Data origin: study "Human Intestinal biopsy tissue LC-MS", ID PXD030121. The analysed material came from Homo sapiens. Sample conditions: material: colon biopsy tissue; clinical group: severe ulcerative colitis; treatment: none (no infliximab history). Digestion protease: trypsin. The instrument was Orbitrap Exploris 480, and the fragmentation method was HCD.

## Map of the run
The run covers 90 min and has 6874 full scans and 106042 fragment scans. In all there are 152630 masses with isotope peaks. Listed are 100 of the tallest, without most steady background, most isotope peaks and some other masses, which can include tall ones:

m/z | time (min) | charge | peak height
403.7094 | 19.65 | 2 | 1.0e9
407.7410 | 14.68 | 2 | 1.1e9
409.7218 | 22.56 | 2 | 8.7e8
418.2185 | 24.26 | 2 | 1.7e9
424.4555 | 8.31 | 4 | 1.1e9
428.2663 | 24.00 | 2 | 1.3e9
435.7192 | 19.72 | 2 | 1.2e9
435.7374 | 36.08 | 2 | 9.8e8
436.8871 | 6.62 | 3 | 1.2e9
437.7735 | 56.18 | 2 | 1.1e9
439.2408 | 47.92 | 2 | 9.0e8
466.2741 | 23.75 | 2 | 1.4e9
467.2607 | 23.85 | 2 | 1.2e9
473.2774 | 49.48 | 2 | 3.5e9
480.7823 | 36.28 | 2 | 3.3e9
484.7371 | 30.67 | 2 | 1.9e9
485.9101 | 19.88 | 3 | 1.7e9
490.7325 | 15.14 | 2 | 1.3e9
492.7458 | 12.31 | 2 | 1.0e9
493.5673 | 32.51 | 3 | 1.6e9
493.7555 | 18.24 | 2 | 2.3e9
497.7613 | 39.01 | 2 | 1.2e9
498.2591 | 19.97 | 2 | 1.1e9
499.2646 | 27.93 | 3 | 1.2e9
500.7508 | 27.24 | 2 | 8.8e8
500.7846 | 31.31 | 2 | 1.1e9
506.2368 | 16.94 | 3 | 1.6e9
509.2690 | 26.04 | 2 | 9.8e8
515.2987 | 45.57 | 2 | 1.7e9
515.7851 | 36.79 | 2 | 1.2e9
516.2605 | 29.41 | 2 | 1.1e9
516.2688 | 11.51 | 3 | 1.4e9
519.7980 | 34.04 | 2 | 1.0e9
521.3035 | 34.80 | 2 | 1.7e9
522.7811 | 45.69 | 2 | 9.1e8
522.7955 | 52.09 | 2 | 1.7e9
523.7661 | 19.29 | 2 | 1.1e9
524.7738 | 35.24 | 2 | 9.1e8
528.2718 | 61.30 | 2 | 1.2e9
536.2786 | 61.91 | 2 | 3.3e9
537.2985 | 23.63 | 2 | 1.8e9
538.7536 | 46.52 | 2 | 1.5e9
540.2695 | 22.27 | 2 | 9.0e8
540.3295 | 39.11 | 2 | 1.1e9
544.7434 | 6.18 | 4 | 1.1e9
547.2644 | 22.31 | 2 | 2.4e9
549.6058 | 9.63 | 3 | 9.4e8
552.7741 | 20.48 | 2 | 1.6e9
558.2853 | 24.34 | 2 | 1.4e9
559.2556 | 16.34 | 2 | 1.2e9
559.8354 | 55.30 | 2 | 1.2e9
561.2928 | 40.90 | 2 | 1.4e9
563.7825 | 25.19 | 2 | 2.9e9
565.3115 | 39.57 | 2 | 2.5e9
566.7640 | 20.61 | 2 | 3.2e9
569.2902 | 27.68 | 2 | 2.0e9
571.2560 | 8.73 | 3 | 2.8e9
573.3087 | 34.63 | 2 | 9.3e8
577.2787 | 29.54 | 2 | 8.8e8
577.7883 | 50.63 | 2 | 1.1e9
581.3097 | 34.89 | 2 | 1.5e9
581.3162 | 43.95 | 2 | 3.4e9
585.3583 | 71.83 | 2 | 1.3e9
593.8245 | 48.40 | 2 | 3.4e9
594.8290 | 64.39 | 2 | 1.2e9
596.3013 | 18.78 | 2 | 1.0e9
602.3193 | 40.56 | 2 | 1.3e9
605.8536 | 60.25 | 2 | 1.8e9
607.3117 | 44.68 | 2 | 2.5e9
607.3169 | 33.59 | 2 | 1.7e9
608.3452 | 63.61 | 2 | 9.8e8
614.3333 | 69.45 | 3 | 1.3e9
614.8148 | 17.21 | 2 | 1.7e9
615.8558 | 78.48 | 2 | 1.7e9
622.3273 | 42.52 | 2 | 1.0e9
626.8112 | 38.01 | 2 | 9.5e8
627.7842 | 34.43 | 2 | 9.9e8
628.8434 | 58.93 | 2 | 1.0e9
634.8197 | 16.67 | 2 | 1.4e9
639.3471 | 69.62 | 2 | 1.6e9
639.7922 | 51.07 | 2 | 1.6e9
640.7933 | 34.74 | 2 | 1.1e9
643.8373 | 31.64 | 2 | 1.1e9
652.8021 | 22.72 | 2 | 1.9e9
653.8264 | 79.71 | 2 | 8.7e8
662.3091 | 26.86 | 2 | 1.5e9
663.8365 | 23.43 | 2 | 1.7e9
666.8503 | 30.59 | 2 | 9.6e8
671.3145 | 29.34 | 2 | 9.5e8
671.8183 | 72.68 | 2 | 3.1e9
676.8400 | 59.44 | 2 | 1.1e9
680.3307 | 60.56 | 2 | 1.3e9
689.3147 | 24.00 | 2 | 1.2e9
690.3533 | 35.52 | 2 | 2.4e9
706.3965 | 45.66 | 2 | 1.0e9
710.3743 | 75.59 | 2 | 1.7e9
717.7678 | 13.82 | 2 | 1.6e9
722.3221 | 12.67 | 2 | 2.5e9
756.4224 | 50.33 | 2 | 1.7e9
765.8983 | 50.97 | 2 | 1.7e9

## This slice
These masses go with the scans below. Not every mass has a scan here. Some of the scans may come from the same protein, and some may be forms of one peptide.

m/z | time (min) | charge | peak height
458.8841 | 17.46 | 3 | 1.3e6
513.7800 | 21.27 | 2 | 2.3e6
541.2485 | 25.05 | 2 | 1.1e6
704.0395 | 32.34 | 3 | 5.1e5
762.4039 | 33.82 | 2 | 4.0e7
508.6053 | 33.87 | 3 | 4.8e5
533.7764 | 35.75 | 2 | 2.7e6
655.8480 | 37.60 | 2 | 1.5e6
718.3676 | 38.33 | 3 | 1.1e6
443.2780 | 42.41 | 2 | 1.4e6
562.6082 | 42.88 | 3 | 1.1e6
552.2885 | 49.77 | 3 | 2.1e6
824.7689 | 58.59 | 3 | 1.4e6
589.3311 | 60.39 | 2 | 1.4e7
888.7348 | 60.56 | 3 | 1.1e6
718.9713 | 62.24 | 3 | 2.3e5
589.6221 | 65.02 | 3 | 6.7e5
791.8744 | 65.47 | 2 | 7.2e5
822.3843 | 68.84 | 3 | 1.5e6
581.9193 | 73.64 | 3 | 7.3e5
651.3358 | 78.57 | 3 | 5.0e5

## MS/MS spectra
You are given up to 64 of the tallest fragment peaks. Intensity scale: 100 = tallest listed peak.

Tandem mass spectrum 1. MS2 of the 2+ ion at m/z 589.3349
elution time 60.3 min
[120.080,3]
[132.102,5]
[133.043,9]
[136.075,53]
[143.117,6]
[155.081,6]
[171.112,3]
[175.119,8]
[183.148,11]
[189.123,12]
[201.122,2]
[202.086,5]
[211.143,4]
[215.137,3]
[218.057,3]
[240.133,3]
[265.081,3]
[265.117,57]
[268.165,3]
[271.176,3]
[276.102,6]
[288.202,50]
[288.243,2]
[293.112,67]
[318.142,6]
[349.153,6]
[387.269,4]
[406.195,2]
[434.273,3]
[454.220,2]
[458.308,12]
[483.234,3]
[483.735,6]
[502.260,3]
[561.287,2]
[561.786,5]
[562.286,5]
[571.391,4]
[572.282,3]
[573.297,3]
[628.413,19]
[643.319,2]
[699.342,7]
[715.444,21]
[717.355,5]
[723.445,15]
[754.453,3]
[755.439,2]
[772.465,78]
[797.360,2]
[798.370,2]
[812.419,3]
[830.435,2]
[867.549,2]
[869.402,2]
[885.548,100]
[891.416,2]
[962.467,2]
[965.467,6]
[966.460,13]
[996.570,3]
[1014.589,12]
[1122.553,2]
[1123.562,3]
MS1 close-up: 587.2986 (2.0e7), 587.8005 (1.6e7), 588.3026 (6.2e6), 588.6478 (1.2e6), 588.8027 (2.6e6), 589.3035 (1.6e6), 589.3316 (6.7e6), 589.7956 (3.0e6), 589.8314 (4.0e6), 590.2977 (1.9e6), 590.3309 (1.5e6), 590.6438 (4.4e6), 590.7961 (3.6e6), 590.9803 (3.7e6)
Interpretation: YELGSGLAVLR (confidence 90%)
Source protein: Basement membrane-specific heparan sulfate proteoglycan core protein (HSPG2, P98160)
Identified fragments:
  885.548 y9
  772.465 y8
  293.112 b2
  265.117 a2
  136.075 Imm-Y
  288.202 y2
  715.444 y7
  628.413 y6
  1014.589 y10
  458.308 y4
  175.119 y1
  143.117 internal-LG-CO
  571.391 y5
  387.269 y3
  434.273 y9-H2O 2+
  271.176 y2-NH3
  171.112 internal-LG
  754.453 y8-H2O
  755.439 y8-NH3
  406.195 b3

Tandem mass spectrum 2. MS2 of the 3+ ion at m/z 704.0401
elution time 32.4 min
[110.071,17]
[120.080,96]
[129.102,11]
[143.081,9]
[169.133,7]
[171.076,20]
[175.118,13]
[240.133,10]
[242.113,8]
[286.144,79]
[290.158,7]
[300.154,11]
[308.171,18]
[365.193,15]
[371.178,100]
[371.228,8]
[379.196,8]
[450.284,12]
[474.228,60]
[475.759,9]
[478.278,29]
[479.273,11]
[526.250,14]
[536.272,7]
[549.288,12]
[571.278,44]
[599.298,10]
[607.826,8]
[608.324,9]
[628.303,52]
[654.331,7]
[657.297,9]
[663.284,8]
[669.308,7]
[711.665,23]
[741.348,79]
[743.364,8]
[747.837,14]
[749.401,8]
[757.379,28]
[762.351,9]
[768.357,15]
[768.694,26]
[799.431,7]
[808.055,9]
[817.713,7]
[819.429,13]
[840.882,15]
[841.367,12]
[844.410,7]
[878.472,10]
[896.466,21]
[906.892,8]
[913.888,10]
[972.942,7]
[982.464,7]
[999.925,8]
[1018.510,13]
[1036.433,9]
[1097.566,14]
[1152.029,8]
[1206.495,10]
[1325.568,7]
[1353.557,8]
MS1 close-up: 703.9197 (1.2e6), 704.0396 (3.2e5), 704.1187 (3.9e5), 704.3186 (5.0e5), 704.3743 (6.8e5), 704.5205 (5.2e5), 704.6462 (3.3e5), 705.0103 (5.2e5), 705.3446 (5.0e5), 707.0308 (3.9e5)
Interpretation: EKLPGELEPVQATQNKTGK[+43.0058] (confidence 30%); alternatively EKLPGELEPVQATQNK[+43.0058]TGK (confidence 10%)
These differ only in where the modification sits.
Source protein: Eukaryotic translation initiation factor 3 subunit G (EIF3G, O75821), if the peptide is right
Identified fragments for the first candidate:
  896.466 b8
  819.429 y7
  240.133 b2-H2O
  608.324 y11 2+ iso1
  371.228 b3
  607.826 y11 2+

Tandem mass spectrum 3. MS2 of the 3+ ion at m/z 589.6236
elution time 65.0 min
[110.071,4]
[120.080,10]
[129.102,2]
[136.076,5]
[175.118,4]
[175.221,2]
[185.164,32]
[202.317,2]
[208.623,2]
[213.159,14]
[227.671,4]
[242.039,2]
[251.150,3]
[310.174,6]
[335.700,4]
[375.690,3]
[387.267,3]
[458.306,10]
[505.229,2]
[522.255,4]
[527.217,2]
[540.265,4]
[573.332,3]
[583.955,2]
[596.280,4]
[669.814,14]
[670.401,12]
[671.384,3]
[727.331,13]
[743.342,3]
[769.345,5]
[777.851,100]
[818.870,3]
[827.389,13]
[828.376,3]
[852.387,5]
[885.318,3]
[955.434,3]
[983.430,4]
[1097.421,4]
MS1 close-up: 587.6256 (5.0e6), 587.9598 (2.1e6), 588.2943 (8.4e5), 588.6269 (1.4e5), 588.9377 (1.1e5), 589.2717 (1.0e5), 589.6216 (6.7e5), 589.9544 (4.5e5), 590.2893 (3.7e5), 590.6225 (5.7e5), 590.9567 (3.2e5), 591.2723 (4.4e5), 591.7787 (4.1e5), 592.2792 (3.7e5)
Interpretation: no confident match

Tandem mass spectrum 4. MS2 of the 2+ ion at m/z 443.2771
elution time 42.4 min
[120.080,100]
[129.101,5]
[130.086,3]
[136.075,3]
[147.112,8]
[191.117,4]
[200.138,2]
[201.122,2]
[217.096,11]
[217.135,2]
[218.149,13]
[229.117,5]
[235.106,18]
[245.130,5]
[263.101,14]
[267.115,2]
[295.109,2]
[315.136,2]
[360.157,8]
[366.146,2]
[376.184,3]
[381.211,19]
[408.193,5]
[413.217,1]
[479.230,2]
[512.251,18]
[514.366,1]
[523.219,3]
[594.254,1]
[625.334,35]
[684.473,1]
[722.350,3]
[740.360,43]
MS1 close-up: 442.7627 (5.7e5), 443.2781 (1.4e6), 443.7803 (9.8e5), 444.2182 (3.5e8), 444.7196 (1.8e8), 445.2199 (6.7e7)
Interpretation: NSGIIILR (confidence 90%)
Source protein: Copine-2 (CPNE2, Q96FN4)
Identified fragments:
  514.366 y4
  684.473 y6

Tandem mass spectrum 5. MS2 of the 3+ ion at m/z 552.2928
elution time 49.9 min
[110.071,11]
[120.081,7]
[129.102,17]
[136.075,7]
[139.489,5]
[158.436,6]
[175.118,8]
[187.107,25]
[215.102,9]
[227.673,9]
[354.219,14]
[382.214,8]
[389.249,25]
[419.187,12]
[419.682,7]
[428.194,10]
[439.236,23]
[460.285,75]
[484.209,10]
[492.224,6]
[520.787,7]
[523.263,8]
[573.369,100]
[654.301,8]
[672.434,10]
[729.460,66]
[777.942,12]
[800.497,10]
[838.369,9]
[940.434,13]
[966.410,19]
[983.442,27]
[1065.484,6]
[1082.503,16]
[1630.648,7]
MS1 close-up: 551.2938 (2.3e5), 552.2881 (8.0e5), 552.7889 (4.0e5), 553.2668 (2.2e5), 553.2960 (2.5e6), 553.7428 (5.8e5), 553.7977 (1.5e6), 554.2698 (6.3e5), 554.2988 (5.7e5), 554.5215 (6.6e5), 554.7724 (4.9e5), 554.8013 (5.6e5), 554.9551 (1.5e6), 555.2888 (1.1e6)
Interpretation: DVK[+43.0058]HMNSAGVLATLR (confidence 90%)
Source protein: 3'(2'),5'-bisphosphate nucleotidase 1 (BPNT1, O95861)
Identified fragments:
  573.369 y5
  460.285 y4
  729.460 y7
  983.442 b9
  187.107 a2
  389.249 y3
  966.410 b9-NH3
  1082.503 b10
  419.187 b7-H2O 2+
  110.071 Imm-H
  672.434 y6
  428.194 b7 2+
  800.497 y8
  215.102 b2
  523.263 b4
  175.118 y1
  654.301 b5
  419.682 b7-NH3 2+
  1065.484 b10-NH3
  492.224 b9 2+

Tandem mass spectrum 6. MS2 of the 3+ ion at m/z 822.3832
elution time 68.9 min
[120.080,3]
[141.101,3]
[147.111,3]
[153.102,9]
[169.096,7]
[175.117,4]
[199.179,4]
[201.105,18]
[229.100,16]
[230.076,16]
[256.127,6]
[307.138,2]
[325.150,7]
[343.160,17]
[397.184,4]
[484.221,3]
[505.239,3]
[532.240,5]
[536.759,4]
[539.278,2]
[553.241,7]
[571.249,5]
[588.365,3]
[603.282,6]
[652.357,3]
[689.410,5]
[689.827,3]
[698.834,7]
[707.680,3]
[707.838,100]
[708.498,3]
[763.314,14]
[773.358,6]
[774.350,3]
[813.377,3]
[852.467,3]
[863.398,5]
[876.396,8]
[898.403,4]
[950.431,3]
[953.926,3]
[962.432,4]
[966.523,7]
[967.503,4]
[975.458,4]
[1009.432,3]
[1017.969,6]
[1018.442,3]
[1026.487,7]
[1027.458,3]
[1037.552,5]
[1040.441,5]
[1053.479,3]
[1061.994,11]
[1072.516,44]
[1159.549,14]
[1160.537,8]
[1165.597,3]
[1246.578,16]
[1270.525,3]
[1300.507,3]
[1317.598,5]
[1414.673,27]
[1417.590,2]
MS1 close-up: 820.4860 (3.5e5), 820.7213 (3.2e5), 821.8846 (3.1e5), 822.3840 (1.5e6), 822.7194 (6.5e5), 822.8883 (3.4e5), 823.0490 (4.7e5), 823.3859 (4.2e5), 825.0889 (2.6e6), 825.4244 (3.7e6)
Interpretation: DNLAQQSFNMEQANYTIQSLK with a sodium ion in place of a proton (+21.982 Da) (unlocalised) (confidence 90%)
Source protein: Charged multivesicular body protein 5 (CHMP5, Q9NZZ3)
Identified fragments:
  343.160 b3
  230.076 b2
  1061.994 y18 2+
  1026.487 y17 2+
  325.150 b3-H2O
  966.523 y8
  1017.969 y17-NH3 2+
  689.410 y6
  1037.552 y9
  898.403 y15 2+
  962.432 y16 2+
  1018.442 b9
  1053.479 y18-NH3 2+
  1165.597 y10
  953.926 y16-NH3 2+
  852.467 y7
  1300.507 b11
  588.365 y5
  120.080 Imm-F
  147.111 y1

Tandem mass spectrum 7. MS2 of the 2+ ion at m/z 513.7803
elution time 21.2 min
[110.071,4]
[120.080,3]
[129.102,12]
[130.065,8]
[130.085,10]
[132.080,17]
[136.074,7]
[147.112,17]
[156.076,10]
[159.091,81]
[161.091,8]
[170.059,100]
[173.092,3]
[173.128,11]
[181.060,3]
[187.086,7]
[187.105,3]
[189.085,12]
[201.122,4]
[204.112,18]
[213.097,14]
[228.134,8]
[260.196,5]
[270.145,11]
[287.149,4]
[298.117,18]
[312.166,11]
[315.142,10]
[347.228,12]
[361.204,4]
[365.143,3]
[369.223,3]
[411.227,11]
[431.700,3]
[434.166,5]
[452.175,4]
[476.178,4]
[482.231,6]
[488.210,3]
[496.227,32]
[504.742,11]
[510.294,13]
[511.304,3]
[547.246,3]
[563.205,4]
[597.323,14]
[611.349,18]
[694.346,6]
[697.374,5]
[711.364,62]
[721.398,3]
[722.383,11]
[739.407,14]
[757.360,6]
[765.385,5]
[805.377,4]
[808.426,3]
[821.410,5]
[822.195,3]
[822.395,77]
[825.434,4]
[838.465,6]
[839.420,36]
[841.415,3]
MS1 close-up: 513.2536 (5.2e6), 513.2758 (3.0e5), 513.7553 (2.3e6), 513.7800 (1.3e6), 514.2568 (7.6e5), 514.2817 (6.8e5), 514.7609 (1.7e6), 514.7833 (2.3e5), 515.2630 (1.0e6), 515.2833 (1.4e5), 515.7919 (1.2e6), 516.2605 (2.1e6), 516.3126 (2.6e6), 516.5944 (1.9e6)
Interpretation: TSVQTVVVGH (confidence 99%)
Source protein: Basement membrane-specific heparan sulfate proteoglycan core protein (HSPG2, P98160)
Identified fragments:
  611.349 y6
  213.097 y2
  739.407 y7
  189.085 b2
  411.227 y8-NH3 2+
  312.166 y3
  722.383 y7-NH3
  270.145 b3-H2O
  156.076 y1
  161.091 a2
  838.465 y8
  110.071 Imm-H
  361.204 y7-H2O 2+
  721.398 y7-H2O

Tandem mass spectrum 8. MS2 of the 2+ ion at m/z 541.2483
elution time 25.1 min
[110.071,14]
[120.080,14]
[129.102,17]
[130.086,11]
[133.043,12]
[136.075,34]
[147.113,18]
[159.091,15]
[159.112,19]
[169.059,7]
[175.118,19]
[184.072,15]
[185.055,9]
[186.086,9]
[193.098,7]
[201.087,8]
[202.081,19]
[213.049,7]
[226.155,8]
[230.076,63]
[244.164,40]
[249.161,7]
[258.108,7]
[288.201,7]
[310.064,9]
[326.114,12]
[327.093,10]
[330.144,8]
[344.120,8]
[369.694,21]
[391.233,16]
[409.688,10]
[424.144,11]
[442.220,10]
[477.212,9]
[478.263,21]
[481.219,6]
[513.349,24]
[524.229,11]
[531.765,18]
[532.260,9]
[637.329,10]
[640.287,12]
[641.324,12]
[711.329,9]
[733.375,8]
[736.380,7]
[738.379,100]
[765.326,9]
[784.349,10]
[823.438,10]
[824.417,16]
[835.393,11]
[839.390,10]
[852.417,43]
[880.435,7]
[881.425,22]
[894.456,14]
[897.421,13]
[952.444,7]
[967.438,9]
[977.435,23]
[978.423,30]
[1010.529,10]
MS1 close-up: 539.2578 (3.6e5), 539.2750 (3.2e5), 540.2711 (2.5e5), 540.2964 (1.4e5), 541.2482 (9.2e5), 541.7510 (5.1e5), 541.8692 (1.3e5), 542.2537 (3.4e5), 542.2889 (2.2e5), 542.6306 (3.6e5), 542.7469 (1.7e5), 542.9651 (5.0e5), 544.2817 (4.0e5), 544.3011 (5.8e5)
Interpretation: NDNPYSFPK (confidence 99%)
Source protein: Polypeptide N-acetylgalactosaminyltransferase 5 (GALNT5, Q7Z7M9)
Identified fragments:
  738.379 y6
  230.076 b2
  852.417 y7
  244.164 y2
  136.075 Imm-Y
  478.263 y4
  369.694 y6 2+
  202.081 a2
  147.113 y1
  129.102 y1-H2O
  391.233 y3
  120.080 Imm-F
  641.324 y5
  326.114 b3-H2O
  424.144 b4-NH3
  130.086 y1-NH3
  835.393 y7-NH3
  327.093 b3-NH3
  967.438 y8
  344.120 b3
  226.155 y2-H2O
  213.049 b2-NH3

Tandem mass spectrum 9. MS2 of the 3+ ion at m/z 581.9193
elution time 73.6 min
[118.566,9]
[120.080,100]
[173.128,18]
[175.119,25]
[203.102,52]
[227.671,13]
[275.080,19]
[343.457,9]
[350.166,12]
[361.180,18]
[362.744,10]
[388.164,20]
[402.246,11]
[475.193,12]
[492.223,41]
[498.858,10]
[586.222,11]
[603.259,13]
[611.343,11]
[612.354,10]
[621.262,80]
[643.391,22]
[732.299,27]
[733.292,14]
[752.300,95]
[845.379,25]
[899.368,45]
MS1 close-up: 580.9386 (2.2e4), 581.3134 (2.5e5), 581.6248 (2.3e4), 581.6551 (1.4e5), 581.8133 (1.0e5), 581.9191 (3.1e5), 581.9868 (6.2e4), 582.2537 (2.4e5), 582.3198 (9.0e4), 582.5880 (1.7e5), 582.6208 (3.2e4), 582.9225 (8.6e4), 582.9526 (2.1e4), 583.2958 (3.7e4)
Interpretation: NC[+57.0215]ISEQLFMEMADR (confidence 99%)
Source protein: Alpha-N-acetylgalactosaminidase (NAGA, P17050)
Identified fragments:
  120.080 Imm-F
  752.300 y6
  621.262 y5
  899.368 y7
  492.223 y4
  732.299 b6
  845.379 b7
  175.119 y1
  388.164 b3
  275.080 b2
  361.180 y3
  603.259 y5-H2O
  475.193 b4
  586.222 b5-H2O

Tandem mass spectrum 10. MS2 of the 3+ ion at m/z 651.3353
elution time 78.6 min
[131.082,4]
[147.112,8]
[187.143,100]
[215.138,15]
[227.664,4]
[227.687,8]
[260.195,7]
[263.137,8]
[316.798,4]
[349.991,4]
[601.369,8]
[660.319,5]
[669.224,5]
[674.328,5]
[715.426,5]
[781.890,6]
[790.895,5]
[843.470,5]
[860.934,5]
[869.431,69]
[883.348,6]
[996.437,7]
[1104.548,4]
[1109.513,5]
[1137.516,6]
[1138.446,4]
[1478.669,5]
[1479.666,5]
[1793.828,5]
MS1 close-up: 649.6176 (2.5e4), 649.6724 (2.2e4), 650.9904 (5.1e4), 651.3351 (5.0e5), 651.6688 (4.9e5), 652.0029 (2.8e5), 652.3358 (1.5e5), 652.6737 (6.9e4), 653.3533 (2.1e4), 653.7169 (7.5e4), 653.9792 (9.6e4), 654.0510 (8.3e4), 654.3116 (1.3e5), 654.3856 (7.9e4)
Interpretation: TISAQNMDILQNPLMIK with a sodium ion in place of a proton (+21.982 Da); the site is not settled (confidence 90%)
Source protein: Alpha-N-acetylgalactosaminidase (NAGA, P17050)
Identified fragments:
  187.143 a2
  869.431 y15 2+
  215.138 b2
  601.369 y5
  147.112 y1
  996.437 b9
  260.195 y2
  781.890 y13-NH3 2+
  883.348 b8
  1109.513 b10
  843.470 y7

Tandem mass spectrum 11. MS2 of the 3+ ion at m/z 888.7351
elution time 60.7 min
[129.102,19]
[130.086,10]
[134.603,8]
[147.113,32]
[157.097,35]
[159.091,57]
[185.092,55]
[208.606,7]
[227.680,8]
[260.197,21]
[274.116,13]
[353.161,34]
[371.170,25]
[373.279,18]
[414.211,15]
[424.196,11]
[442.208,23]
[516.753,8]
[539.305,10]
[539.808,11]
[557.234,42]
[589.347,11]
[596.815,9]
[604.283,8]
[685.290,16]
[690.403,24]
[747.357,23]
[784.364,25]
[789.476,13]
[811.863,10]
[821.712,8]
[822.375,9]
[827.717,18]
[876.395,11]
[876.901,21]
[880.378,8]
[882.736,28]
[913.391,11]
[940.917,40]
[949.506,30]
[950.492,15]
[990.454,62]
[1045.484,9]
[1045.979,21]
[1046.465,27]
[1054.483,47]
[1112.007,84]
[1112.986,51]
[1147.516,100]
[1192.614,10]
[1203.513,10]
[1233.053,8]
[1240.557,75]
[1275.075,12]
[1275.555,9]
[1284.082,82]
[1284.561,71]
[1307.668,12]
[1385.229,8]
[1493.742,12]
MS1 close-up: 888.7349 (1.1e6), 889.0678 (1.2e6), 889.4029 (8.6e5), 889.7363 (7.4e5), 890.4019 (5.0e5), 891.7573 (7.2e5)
Interpretation: PSWADQVEEEGEDDKC[+57.0215]VTSELLK (confidence 99%)
Source protein: Eukaryotic translation initiation factor 3 subunit G (EIF3G, O75821)
Identified fragments:
  1147.516 y20 2+
  1112.007 y19 2+
  1284.082 y22 2+
  1240.557 y21 2+
  990.454 y17 2+
  159.091 Imm-W
  185.092 b2
  1054.483 y18 2+
  557.234 b5
  940.917 y16 2+
  157.097 a2
  353.161 b3-H2O
  147.113 y1
  949.506 y8
  882.736 p-H2O 3+
  371.170 b3
  784.364 b7
  690.403 y6
  442.208 b4
  747.357 y13 2+
  1045.979 y18-NH3 2+
  260.197 y2
  876.901 y15 2+ iso1
  129.102 y1-H2O
  373.279 y3
  685.290 b6
  414.211 a4
  789.476 y7
  274.116 internal-SW
  1307.668 y11
  1275.075 y22-H2O 2+
  589.347 y5
  876.395 y15 2+
  424.196 b4-H2O
  913.391 b8
  539.808 y9 2+ iso1
  539.305 y9 2+
  1192.614 y10
  130.086 y1-NH3
  596.815 y10 2+
  1045.484 y18-H2O 2+
  1275.555 y22-NH3 2+

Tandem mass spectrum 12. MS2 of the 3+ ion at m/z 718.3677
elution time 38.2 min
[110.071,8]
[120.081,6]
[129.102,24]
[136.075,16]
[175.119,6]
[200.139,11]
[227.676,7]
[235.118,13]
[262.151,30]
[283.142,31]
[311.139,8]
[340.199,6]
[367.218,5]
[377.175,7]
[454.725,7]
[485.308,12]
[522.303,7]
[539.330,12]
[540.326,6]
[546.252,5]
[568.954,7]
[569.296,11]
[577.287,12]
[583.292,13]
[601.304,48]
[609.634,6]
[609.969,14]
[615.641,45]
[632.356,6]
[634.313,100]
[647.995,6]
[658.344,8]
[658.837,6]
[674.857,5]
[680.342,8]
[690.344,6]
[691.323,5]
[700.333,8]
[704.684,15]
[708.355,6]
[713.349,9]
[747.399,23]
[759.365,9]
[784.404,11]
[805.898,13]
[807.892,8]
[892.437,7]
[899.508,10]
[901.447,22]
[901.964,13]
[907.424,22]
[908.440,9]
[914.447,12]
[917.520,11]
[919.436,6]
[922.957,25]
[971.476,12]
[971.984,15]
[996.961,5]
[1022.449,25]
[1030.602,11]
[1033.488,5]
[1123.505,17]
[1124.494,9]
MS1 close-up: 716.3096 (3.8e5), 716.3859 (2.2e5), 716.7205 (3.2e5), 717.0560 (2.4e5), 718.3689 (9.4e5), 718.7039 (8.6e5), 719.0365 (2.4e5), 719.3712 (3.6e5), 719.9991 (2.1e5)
Interpretation: AKPK[+43.0058]APPPSLTDC[+57.0215]IGTVDSR (confidence 75%); alternatively AK[+43.0058]PKAPPPSLTDC[+57.0215]IGTVDSR (confidence 15%)
These differ only in where the modification sits.
Source protein: Charged multivesicular body protein 5 (CHMP5, Q9NZZ3)
Identified fragments for the first candidate:
  634.313 y6
  262.151 y2
  1022.449 y9
  747.399 y7
  907.424 y8
  1123.505 y10
  577.287 y5
  539.330 b5
  200.139 b2
  1030.602 b10
  917.520 b9
  899.508 b9-H2O
  759.365 y14 2+
  807.892 y15 2+
  522.303 b5-NH3
  377.175 y3
  340.199 internal-PK[+43.0058]A
  175.119 y1
  367.218 b7 2+

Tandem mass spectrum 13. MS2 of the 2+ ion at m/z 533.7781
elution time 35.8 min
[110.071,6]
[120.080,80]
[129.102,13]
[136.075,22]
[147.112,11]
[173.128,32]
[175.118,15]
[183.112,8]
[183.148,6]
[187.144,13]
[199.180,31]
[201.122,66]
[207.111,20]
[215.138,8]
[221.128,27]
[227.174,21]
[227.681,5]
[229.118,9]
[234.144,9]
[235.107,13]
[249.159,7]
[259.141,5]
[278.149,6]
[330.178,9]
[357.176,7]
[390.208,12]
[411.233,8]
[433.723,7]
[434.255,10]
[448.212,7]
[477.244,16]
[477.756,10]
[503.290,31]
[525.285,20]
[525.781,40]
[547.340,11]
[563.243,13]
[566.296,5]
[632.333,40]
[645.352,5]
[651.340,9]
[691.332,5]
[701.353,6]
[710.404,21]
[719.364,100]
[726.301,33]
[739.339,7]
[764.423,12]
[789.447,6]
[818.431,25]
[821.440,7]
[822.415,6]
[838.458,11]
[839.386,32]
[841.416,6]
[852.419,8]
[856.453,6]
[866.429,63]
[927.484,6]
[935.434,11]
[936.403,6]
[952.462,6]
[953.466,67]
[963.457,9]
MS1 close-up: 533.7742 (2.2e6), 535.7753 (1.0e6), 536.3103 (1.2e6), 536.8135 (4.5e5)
Interpretation: LSFSEINTR (confidence 99%)
Source protein: Polypeptide N-acetylgalactosaminyltransferase 5 (GALNT5, Q7Z7M9)
Identified fragments:
  719.364 y6
  120.080 Imm-F
  953.466 y8
  201.122 b2
  866.429 y7
  632.333 y5
  173.128 a2
  503.290 y4
  207.111 internal-SF-CO
  175.118 y1
  235.107 internal-SF
  390.208 y3
  330.178 b3-H2O
  183.112 b2-H2O
  433.723 y7 2+
  357.176 internal-EIN
  701.353 y6-H2O
  259.141 y2-NH3

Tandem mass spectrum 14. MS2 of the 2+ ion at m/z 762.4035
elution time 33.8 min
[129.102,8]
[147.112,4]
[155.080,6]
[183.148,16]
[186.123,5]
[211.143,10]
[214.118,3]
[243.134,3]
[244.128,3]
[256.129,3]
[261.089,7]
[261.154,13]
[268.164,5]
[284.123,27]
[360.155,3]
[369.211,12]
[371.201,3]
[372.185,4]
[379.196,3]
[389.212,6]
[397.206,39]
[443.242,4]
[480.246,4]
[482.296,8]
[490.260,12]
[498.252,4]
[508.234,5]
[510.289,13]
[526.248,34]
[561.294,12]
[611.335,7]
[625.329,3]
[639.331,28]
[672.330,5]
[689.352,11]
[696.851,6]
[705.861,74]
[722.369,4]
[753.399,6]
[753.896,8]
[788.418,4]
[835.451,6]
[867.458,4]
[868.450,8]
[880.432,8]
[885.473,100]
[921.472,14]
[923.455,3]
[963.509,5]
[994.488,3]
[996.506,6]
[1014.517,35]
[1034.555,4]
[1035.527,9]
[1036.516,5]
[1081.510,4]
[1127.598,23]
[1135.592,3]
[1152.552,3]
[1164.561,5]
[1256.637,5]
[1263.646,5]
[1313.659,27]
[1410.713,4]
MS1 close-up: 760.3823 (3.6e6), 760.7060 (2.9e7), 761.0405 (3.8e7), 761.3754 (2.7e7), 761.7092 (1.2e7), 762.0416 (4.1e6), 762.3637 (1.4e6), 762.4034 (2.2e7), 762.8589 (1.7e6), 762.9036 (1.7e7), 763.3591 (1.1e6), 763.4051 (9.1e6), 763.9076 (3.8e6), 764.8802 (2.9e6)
Interpretation: LPGELEPVQATQNK (confidence 99%)
Source protein: Eukaryotic translation initiation factor 3 subunit G (EIF3G, O75821)
Identified fragments:
  885.473 y8
  705.861 y13 2+
  397.206 b4
  1014.517 y9
  526.248 internal-PGELE
  639.331 b6
  284.123 internal-PGE
  1313.659 y12
  1127.598 y10
  183.148 a2
  261.154 y2
  510.289 b5
  561.294 y5
  490.260 y4
  369.211 a4
  689.352 y6
  211.143 b2
  868.450 y8-NH3
  753.896 p-H2O 2+ iso1
  129.102 y1-H2O
  482.296 a5
  611.335 a6
  389.212 y3
  835.451 b8
  696.851 y13-H2O 2+
  753.399 p-H2O 2+
  155.080 internal-PG
  996.506 y9-H2O
  1256.637 y11
  1263.646 b12
  672.330 y6-NH3
  963.509 b9
  268.164 b3
  147.112 y1
  372.185 y3-NH3
  867.458 y8-H2O
  788.418 y7
  1410.713 y13
  443.242 y8 2+
  625.329 internal-PVQATQ
  244.128 y2-NH3
  243.134 internal-EL
  379.196 b4-H2O
  1135.592 b11
  371.201 y3-H2O

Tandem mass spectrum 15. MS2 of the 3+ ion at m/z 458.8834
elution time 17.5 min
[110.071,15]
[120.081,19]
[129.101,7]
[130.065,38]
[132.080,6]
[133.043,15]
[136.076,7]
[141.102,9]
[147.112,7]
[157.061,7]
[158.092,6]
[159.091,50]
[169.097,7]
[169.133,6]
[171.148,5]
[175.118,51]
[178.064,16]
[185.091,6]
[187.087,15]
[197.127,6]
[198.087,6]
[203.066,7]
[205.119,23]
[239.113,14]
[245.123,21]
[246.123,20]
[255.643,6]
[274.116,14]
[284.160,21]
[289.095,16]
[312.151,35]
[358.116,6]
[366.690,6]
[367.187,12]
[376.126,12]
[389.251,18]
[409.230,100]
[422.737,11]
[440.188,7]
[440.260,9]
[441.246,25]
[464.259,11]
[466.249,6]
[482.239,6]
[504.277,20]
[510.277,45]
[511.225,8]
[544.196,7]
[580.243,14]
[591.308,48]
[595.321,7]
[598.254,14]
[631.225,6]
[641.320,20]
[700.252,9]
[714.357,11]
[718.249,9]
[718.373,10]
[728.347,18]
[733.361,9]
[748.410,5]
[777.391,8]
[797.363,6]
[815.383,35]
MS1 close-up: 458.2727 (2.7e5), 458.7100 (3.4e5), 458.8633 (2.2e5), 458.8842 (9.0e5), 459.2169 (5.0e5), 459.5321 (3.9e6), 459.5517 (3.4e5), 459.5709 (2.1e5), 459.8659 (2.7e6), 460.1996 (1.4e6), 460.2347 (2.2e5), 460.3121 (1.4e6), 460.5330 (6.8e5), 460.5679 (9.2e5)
Interpretation: THNSASWSDTLR (confidence 99%)
Source protein: Granzyme A (GZMA, P12544)
Identified fragments:
  175.118 y1
  159.091 Imm-W
  591.308 y5
  504.277 y4
  389.251 y3
  110.071 Imm-H
  239.113 b2
  598.254 b6
  580.243 b6-H2O
  777.391 y6
  511.225 b5
  440.188 b4
  158.092 y1-NH3
Probable co-eluting peptide: C[+57.0215]QSWSSMTPHR (3+, m/z 459.53): b2 289.095, b3 376.126, y3 409.230, y4 510.277, y5 641.320, y6 728.347, y7 815.383

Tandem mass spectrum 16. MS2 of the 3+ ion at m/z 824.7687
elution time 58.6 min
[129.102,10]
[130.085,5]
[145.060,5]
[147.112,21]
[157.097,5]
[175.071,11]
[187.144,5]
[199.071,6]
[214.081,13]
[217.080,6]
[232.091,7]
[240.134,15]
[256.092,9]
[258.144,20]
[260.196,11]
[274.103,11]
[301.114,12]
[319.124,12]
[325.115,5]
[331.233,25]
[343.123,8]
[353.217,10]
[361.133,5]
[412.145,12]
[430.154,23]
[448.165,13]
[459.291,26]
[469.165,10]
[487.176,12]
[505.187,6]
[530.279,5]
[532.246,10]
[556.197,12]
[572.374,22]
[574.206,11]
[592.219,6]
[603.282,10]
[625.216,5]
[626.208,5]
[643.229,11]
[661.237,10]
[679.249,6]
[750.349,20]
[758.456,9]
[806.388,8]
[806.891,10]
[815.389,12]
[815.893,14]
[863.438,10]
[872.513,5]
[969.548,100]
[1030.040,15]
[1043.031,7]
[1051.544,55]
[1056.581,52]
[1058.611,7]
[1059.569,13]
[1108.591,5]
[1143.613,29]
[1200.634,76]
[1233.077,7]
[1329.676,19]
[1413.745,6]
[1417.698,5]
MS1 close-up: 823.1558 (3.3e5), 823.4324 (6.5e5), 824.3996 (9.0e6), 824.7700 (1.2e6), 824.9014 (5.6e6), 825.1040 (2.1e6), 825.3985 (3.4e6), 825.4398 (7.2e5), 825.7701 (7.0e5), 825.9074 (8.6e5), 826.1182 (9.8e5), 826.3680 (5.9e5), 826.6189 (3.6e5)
Interpretation: GVTIPYRPK[+43.0058]PSSSPVIFAGGQDR (confidence 35%)
Source protein: Poly(rC)-binding protein 2 (PCBP2, Q15366), if the peptide is right
Identified fragments:
  1051.544 y19 2+
  258.144 b3
  750.349 y7
  240.134 b3-H2O
  301.114 internal-GQD
  532.246 y5
  603.282 y6
  863.438 y8
  129.102 a2
  353.217 b4-H2O
  1043.031 y19-NH3 2+
  1413.745 b13
  1417.698 y14
  530.279 y10 2+
  157.097 b2

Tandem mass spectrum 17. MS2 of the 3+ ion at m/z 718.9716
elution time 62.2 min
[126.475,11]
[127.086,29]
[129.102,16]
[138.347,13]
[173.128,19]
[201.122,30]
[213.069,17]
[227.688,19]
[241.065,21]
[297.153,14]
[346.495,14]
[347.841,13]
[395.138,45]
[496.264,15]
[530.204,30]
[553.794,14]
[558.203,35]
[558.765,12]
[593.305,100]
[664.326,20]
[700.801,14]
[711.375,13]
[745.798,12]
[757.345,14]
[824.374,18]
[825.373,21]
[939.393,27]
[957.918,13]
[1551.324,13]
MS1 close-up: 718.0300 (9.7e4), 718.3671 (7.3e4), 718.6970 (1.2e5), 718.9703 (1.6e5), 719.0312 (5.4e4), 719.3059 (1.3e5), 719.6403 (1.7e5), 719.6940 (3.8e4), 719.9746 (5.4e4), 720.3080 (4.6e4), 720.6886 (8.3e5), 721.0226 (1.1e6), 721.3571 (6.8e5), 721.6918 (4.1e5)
Interpretation: C[+39.9949]PPGYIGLSC[+57.0215]QDC[+57.0215]APGYTR (confidence 40%)
Source protein: Basement membrane-specific heparan sulfate proteoglycan core protein (HSPG2, P98160), if the peptide is right
Identified fragments:
  593.305 y5
  395.138 b4
  558.203 b5
  530.204 a5
  201.122 internal-LS
  939.393 y8
  241.065 b2
  173.128 internal-LS-CO
  824.374 y7
  213.069 a2
  297.153 y5 2+
  957.918 y17 2+

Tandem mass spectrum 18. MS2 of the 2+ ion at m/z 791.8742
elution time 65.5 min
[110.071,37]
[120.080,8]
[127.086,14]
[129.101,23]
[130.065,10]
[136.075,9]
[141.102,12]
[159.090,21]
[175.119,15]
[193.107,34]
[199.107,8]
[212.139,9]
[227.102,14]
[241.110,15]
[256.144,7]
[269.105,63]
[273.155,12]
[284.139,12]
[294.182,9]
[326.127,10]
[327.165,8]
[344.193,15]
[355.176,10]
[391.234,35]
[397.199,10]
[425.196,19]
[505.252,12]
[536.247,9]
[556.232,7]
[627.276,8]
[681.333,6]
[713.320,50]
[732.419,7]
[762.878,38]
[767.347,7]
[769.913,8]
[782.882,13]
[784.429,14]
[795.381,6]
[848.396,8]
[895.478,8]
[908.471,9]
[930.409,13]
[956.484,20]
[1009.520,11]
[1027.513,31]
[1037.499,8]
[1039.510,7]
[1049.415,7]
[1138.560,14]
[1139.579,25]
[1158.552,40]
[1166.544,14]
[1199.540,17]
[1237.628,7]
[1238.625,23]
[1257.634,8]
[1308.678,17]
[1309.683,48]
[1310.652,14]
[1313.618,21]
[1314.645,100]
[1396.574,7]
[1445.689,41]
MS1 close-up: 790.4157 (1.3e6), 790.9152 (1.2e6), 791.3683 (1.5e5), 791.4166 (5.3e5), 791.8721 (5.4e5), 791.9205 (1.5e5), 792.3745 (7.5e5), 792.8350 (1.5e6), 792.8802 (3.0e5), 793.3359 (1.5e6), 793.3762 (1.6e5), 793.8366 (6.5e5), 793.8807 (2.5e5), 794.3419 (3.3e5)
Interpretation: HMGVMAGDIYSVFR (confidence 99%)
Source protein: Perilipin-2 (PLIN2, Q99541)
Identified fragments:
  1314.645 y12
  269.105 b2
  1445.689 y13
  1158.552 y10
  110.071 Imm-H
  1027.513 y9
  956.484 y8
  425.196 b4
  175.119 y1
  241.110 a2
  784.429 y6
  782.882 p-H2O 2+
  505.252 y9-H2O 2+
  1009.520 y9-H2O
  397.199 a4
  326.127 b3
  136.075 Imm-Y
  1257.634 y11
  627.276 b6
  120.080 Imm-F
  556.232 b5

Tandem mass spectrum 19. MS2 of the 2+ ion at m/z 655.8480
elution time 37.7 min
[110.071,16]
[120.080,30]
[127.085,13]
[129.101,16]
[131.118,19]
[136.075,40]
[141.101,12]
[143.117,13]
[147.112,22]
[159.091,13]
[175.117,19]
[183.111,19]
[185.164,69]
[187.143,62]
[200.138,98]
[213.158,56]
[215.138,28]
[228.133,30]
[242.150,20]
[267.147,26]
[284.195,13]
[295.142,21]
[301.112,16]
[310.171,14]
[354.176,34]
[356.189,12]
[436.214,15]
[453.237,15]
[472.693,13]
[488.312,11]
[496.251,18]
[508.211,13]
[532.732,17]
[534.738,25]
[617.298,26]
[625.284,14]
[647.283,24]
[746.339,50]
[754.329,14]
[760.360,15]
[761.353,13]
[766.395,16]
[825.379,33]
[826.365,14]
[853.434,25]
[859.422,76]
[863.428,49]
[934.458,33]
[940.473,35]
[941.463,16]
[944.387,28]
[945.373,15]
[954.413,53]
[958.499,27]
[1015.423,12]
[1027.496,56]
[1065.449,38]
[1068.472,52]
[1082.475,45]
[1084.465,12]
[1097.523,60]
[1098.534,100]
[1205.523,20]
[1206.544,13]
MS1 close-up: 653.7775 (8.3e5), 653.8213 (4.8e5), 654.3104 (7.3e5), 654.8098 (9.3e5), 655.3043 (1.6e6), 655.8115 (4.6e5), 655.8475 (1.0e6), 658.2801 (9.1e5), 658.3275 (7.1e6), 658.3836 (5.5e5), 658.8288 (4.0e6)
Interpretation: VLASSSYDLTVR (confidence 99%)
Source protein: Coronin-7 (CORO7, P57737)
Identified fragments:
  1098.534 y10
  185.164 a2
  1027.496 y9
  213.158 b2
  136.075 Imm-Y
  940.473 y8
  853.434 y7
  175.117 y1
  766.395 y6
  284.195 b3
  488.312 y4

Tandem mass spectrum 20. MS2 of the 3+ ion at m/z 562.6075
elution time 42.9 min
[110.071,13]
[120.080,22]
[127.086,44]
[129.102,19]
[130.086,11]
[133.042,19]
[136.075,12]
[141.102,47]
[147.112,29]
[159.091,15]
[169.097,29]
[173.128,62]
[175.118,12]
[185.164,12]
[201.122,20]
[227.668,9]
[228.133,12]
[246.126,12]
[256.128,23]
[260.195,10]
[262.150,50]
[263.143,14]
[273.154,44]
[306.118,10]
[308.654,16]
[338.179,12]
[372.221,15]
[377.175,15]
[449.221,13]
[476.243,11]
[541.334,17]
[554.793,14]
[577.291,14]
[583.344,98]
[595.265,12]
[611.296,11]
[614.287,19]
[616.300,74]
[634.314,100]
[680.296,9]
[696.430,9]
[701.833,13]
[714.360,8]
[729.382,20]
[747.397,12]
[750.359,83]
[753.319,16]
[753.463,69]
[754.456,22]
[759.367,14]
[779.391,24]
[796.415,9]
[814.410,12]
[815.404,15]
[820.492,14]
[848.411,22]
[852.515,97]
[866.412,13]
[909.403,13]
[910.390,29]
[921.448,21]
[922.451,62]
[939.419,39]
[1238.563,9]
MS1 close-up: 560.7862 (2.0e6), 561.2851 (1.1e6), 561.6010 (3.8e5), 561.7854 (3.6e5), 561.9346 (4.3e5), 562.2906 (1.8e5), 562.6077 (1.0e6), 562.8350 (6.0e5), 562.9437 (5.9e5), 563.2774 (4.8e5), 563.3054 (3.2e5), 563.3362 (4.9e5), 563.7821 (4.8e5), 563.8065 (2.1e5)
Interpretation: APPPSLTDC[+57.0215]IGTVDSR (confidence 99%)
Source protein: Charged multivesicular body protein 5 (CHMP5, Q9NZZ3)
Identified fragments:
  634.314 y6
  750.359 y14-H2O 2+
  616.300 y6-H2O
  262.150 y2
  141.102 a2
  939.419 b9
  169.097 b2
  779.391 b8
  729.382 y7-H2O
  133.042 Imm-C(cam)
  308.654 y6-H2O 2+
  377.175 y3
  577.291 y5
  759.367 y14 2+
  701.833 y13-H2O 2+
  175.118 y1
  747.397 y7
  476.243 y4

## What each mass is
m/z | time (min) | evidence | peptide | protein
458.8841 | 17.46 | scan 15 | THNSASWSDTLR | GZMA
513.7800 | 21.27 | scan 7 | TSVQTVVVGH | HSPG2
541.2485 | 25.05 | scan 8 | NDNPYSFPK | GALNT5
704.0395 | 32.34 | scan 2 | EKLPGELEPVQATQNKTGK[+43.0058] (only a guess) | EIF3G, if the peptide is right
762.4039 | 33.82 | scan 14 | LPGELEPVQATQNK | EIF3G
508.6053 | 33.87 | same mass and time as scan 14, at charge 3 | LPGELEPVQATQNK | EIF3G
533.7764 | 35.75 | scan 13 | LSFSEINTR | GALNT5
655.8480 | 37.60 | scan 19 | VLASSSYDLTVR | CORO7
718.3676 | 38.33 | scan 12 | AKPK[+43.0058]APPPSLTDC[+57.0215]IGTVDSR (site uncertain) | CHMP5
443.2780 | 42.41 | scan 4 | NSGIIILR | CPNE2
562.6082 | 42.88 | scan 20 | APPPSLTDC[+57.0215]IGTVDSR | CHMP5
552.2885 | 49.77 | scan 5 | DVK[+43.0058]HMNSAGVLATLR | BPNT1
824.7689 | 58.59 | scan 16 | GVTIPYRPK[+43.0058]PSSSPVIFAGGQDR (only a guess) | PCBP2, if the peptide is right
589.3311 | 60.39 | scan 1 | YELGSGLAVLR | HSPG2
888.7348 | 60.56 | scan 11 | PSWADQVEEEGEDDKC[+57.0215]VTSELLK | EIF3G
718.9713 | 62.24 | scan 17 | C[+39.9949]PPGYIGLSC[+57.0215]QDC[+57.0215]APGYTR (only a guess) | HSPG2, if the peptide is right
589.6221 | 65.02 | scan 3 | not assigned | -
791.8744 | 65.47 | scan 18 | HMGVMAGDIYSVFR | PLIN2
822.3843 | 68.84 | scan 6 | DNLAQQSFNMEQANYTIQSLK, carrying a sodium ion in place of a proton (+21.982 Da) at an undetermined site | CHMP5
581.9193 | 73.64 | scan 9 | NC[+57.0215]ISEQLFMEMADR | NAGA
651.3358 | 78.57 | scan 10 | TISAQNMDILQNPLMIK with a sodium ion in place of a proton (+21.982 Da); the site is not settled | NAGA

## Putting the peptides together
- Scans 1 and 7: 2 peptides of Basement membrane-specific heparan sulfate proteoglycan core protein (HSPG2, P98160). These scans cover residues 3495-3504 and 3993-4003 of its 4391 residues. Scan 17 may belong here too.
- Scans 6, 12 and 20: 3 peptides of Charged multivesicular body protein 5 (CHMP5, Q9NZZ3). These scans cover residues 8-27 and 80-100 of its 219 residues.
- Scans 8 and 13: 2 peptides of Polypeptide N-acetylgalactosaminyltransferase 5 (GALNT5, Q7Z7M9). These scans cover residues 35-43 and 727-735 of its 940 residues.
- Scans 9 and 10: 2 peptides of Alpha-N-acetylgalactosaminidase (NAGA, P17050). These scans cover residues 48-61 and 288-304 of its 411 residues.
- Scans 11 and 14: 2 peptides of Eukaryotic translation initiation factor 3 subunit G (EIF3G, O75821). These scans cover residues 10-32 and 196-209 of its 320 residues. Scan 2 may belong here too.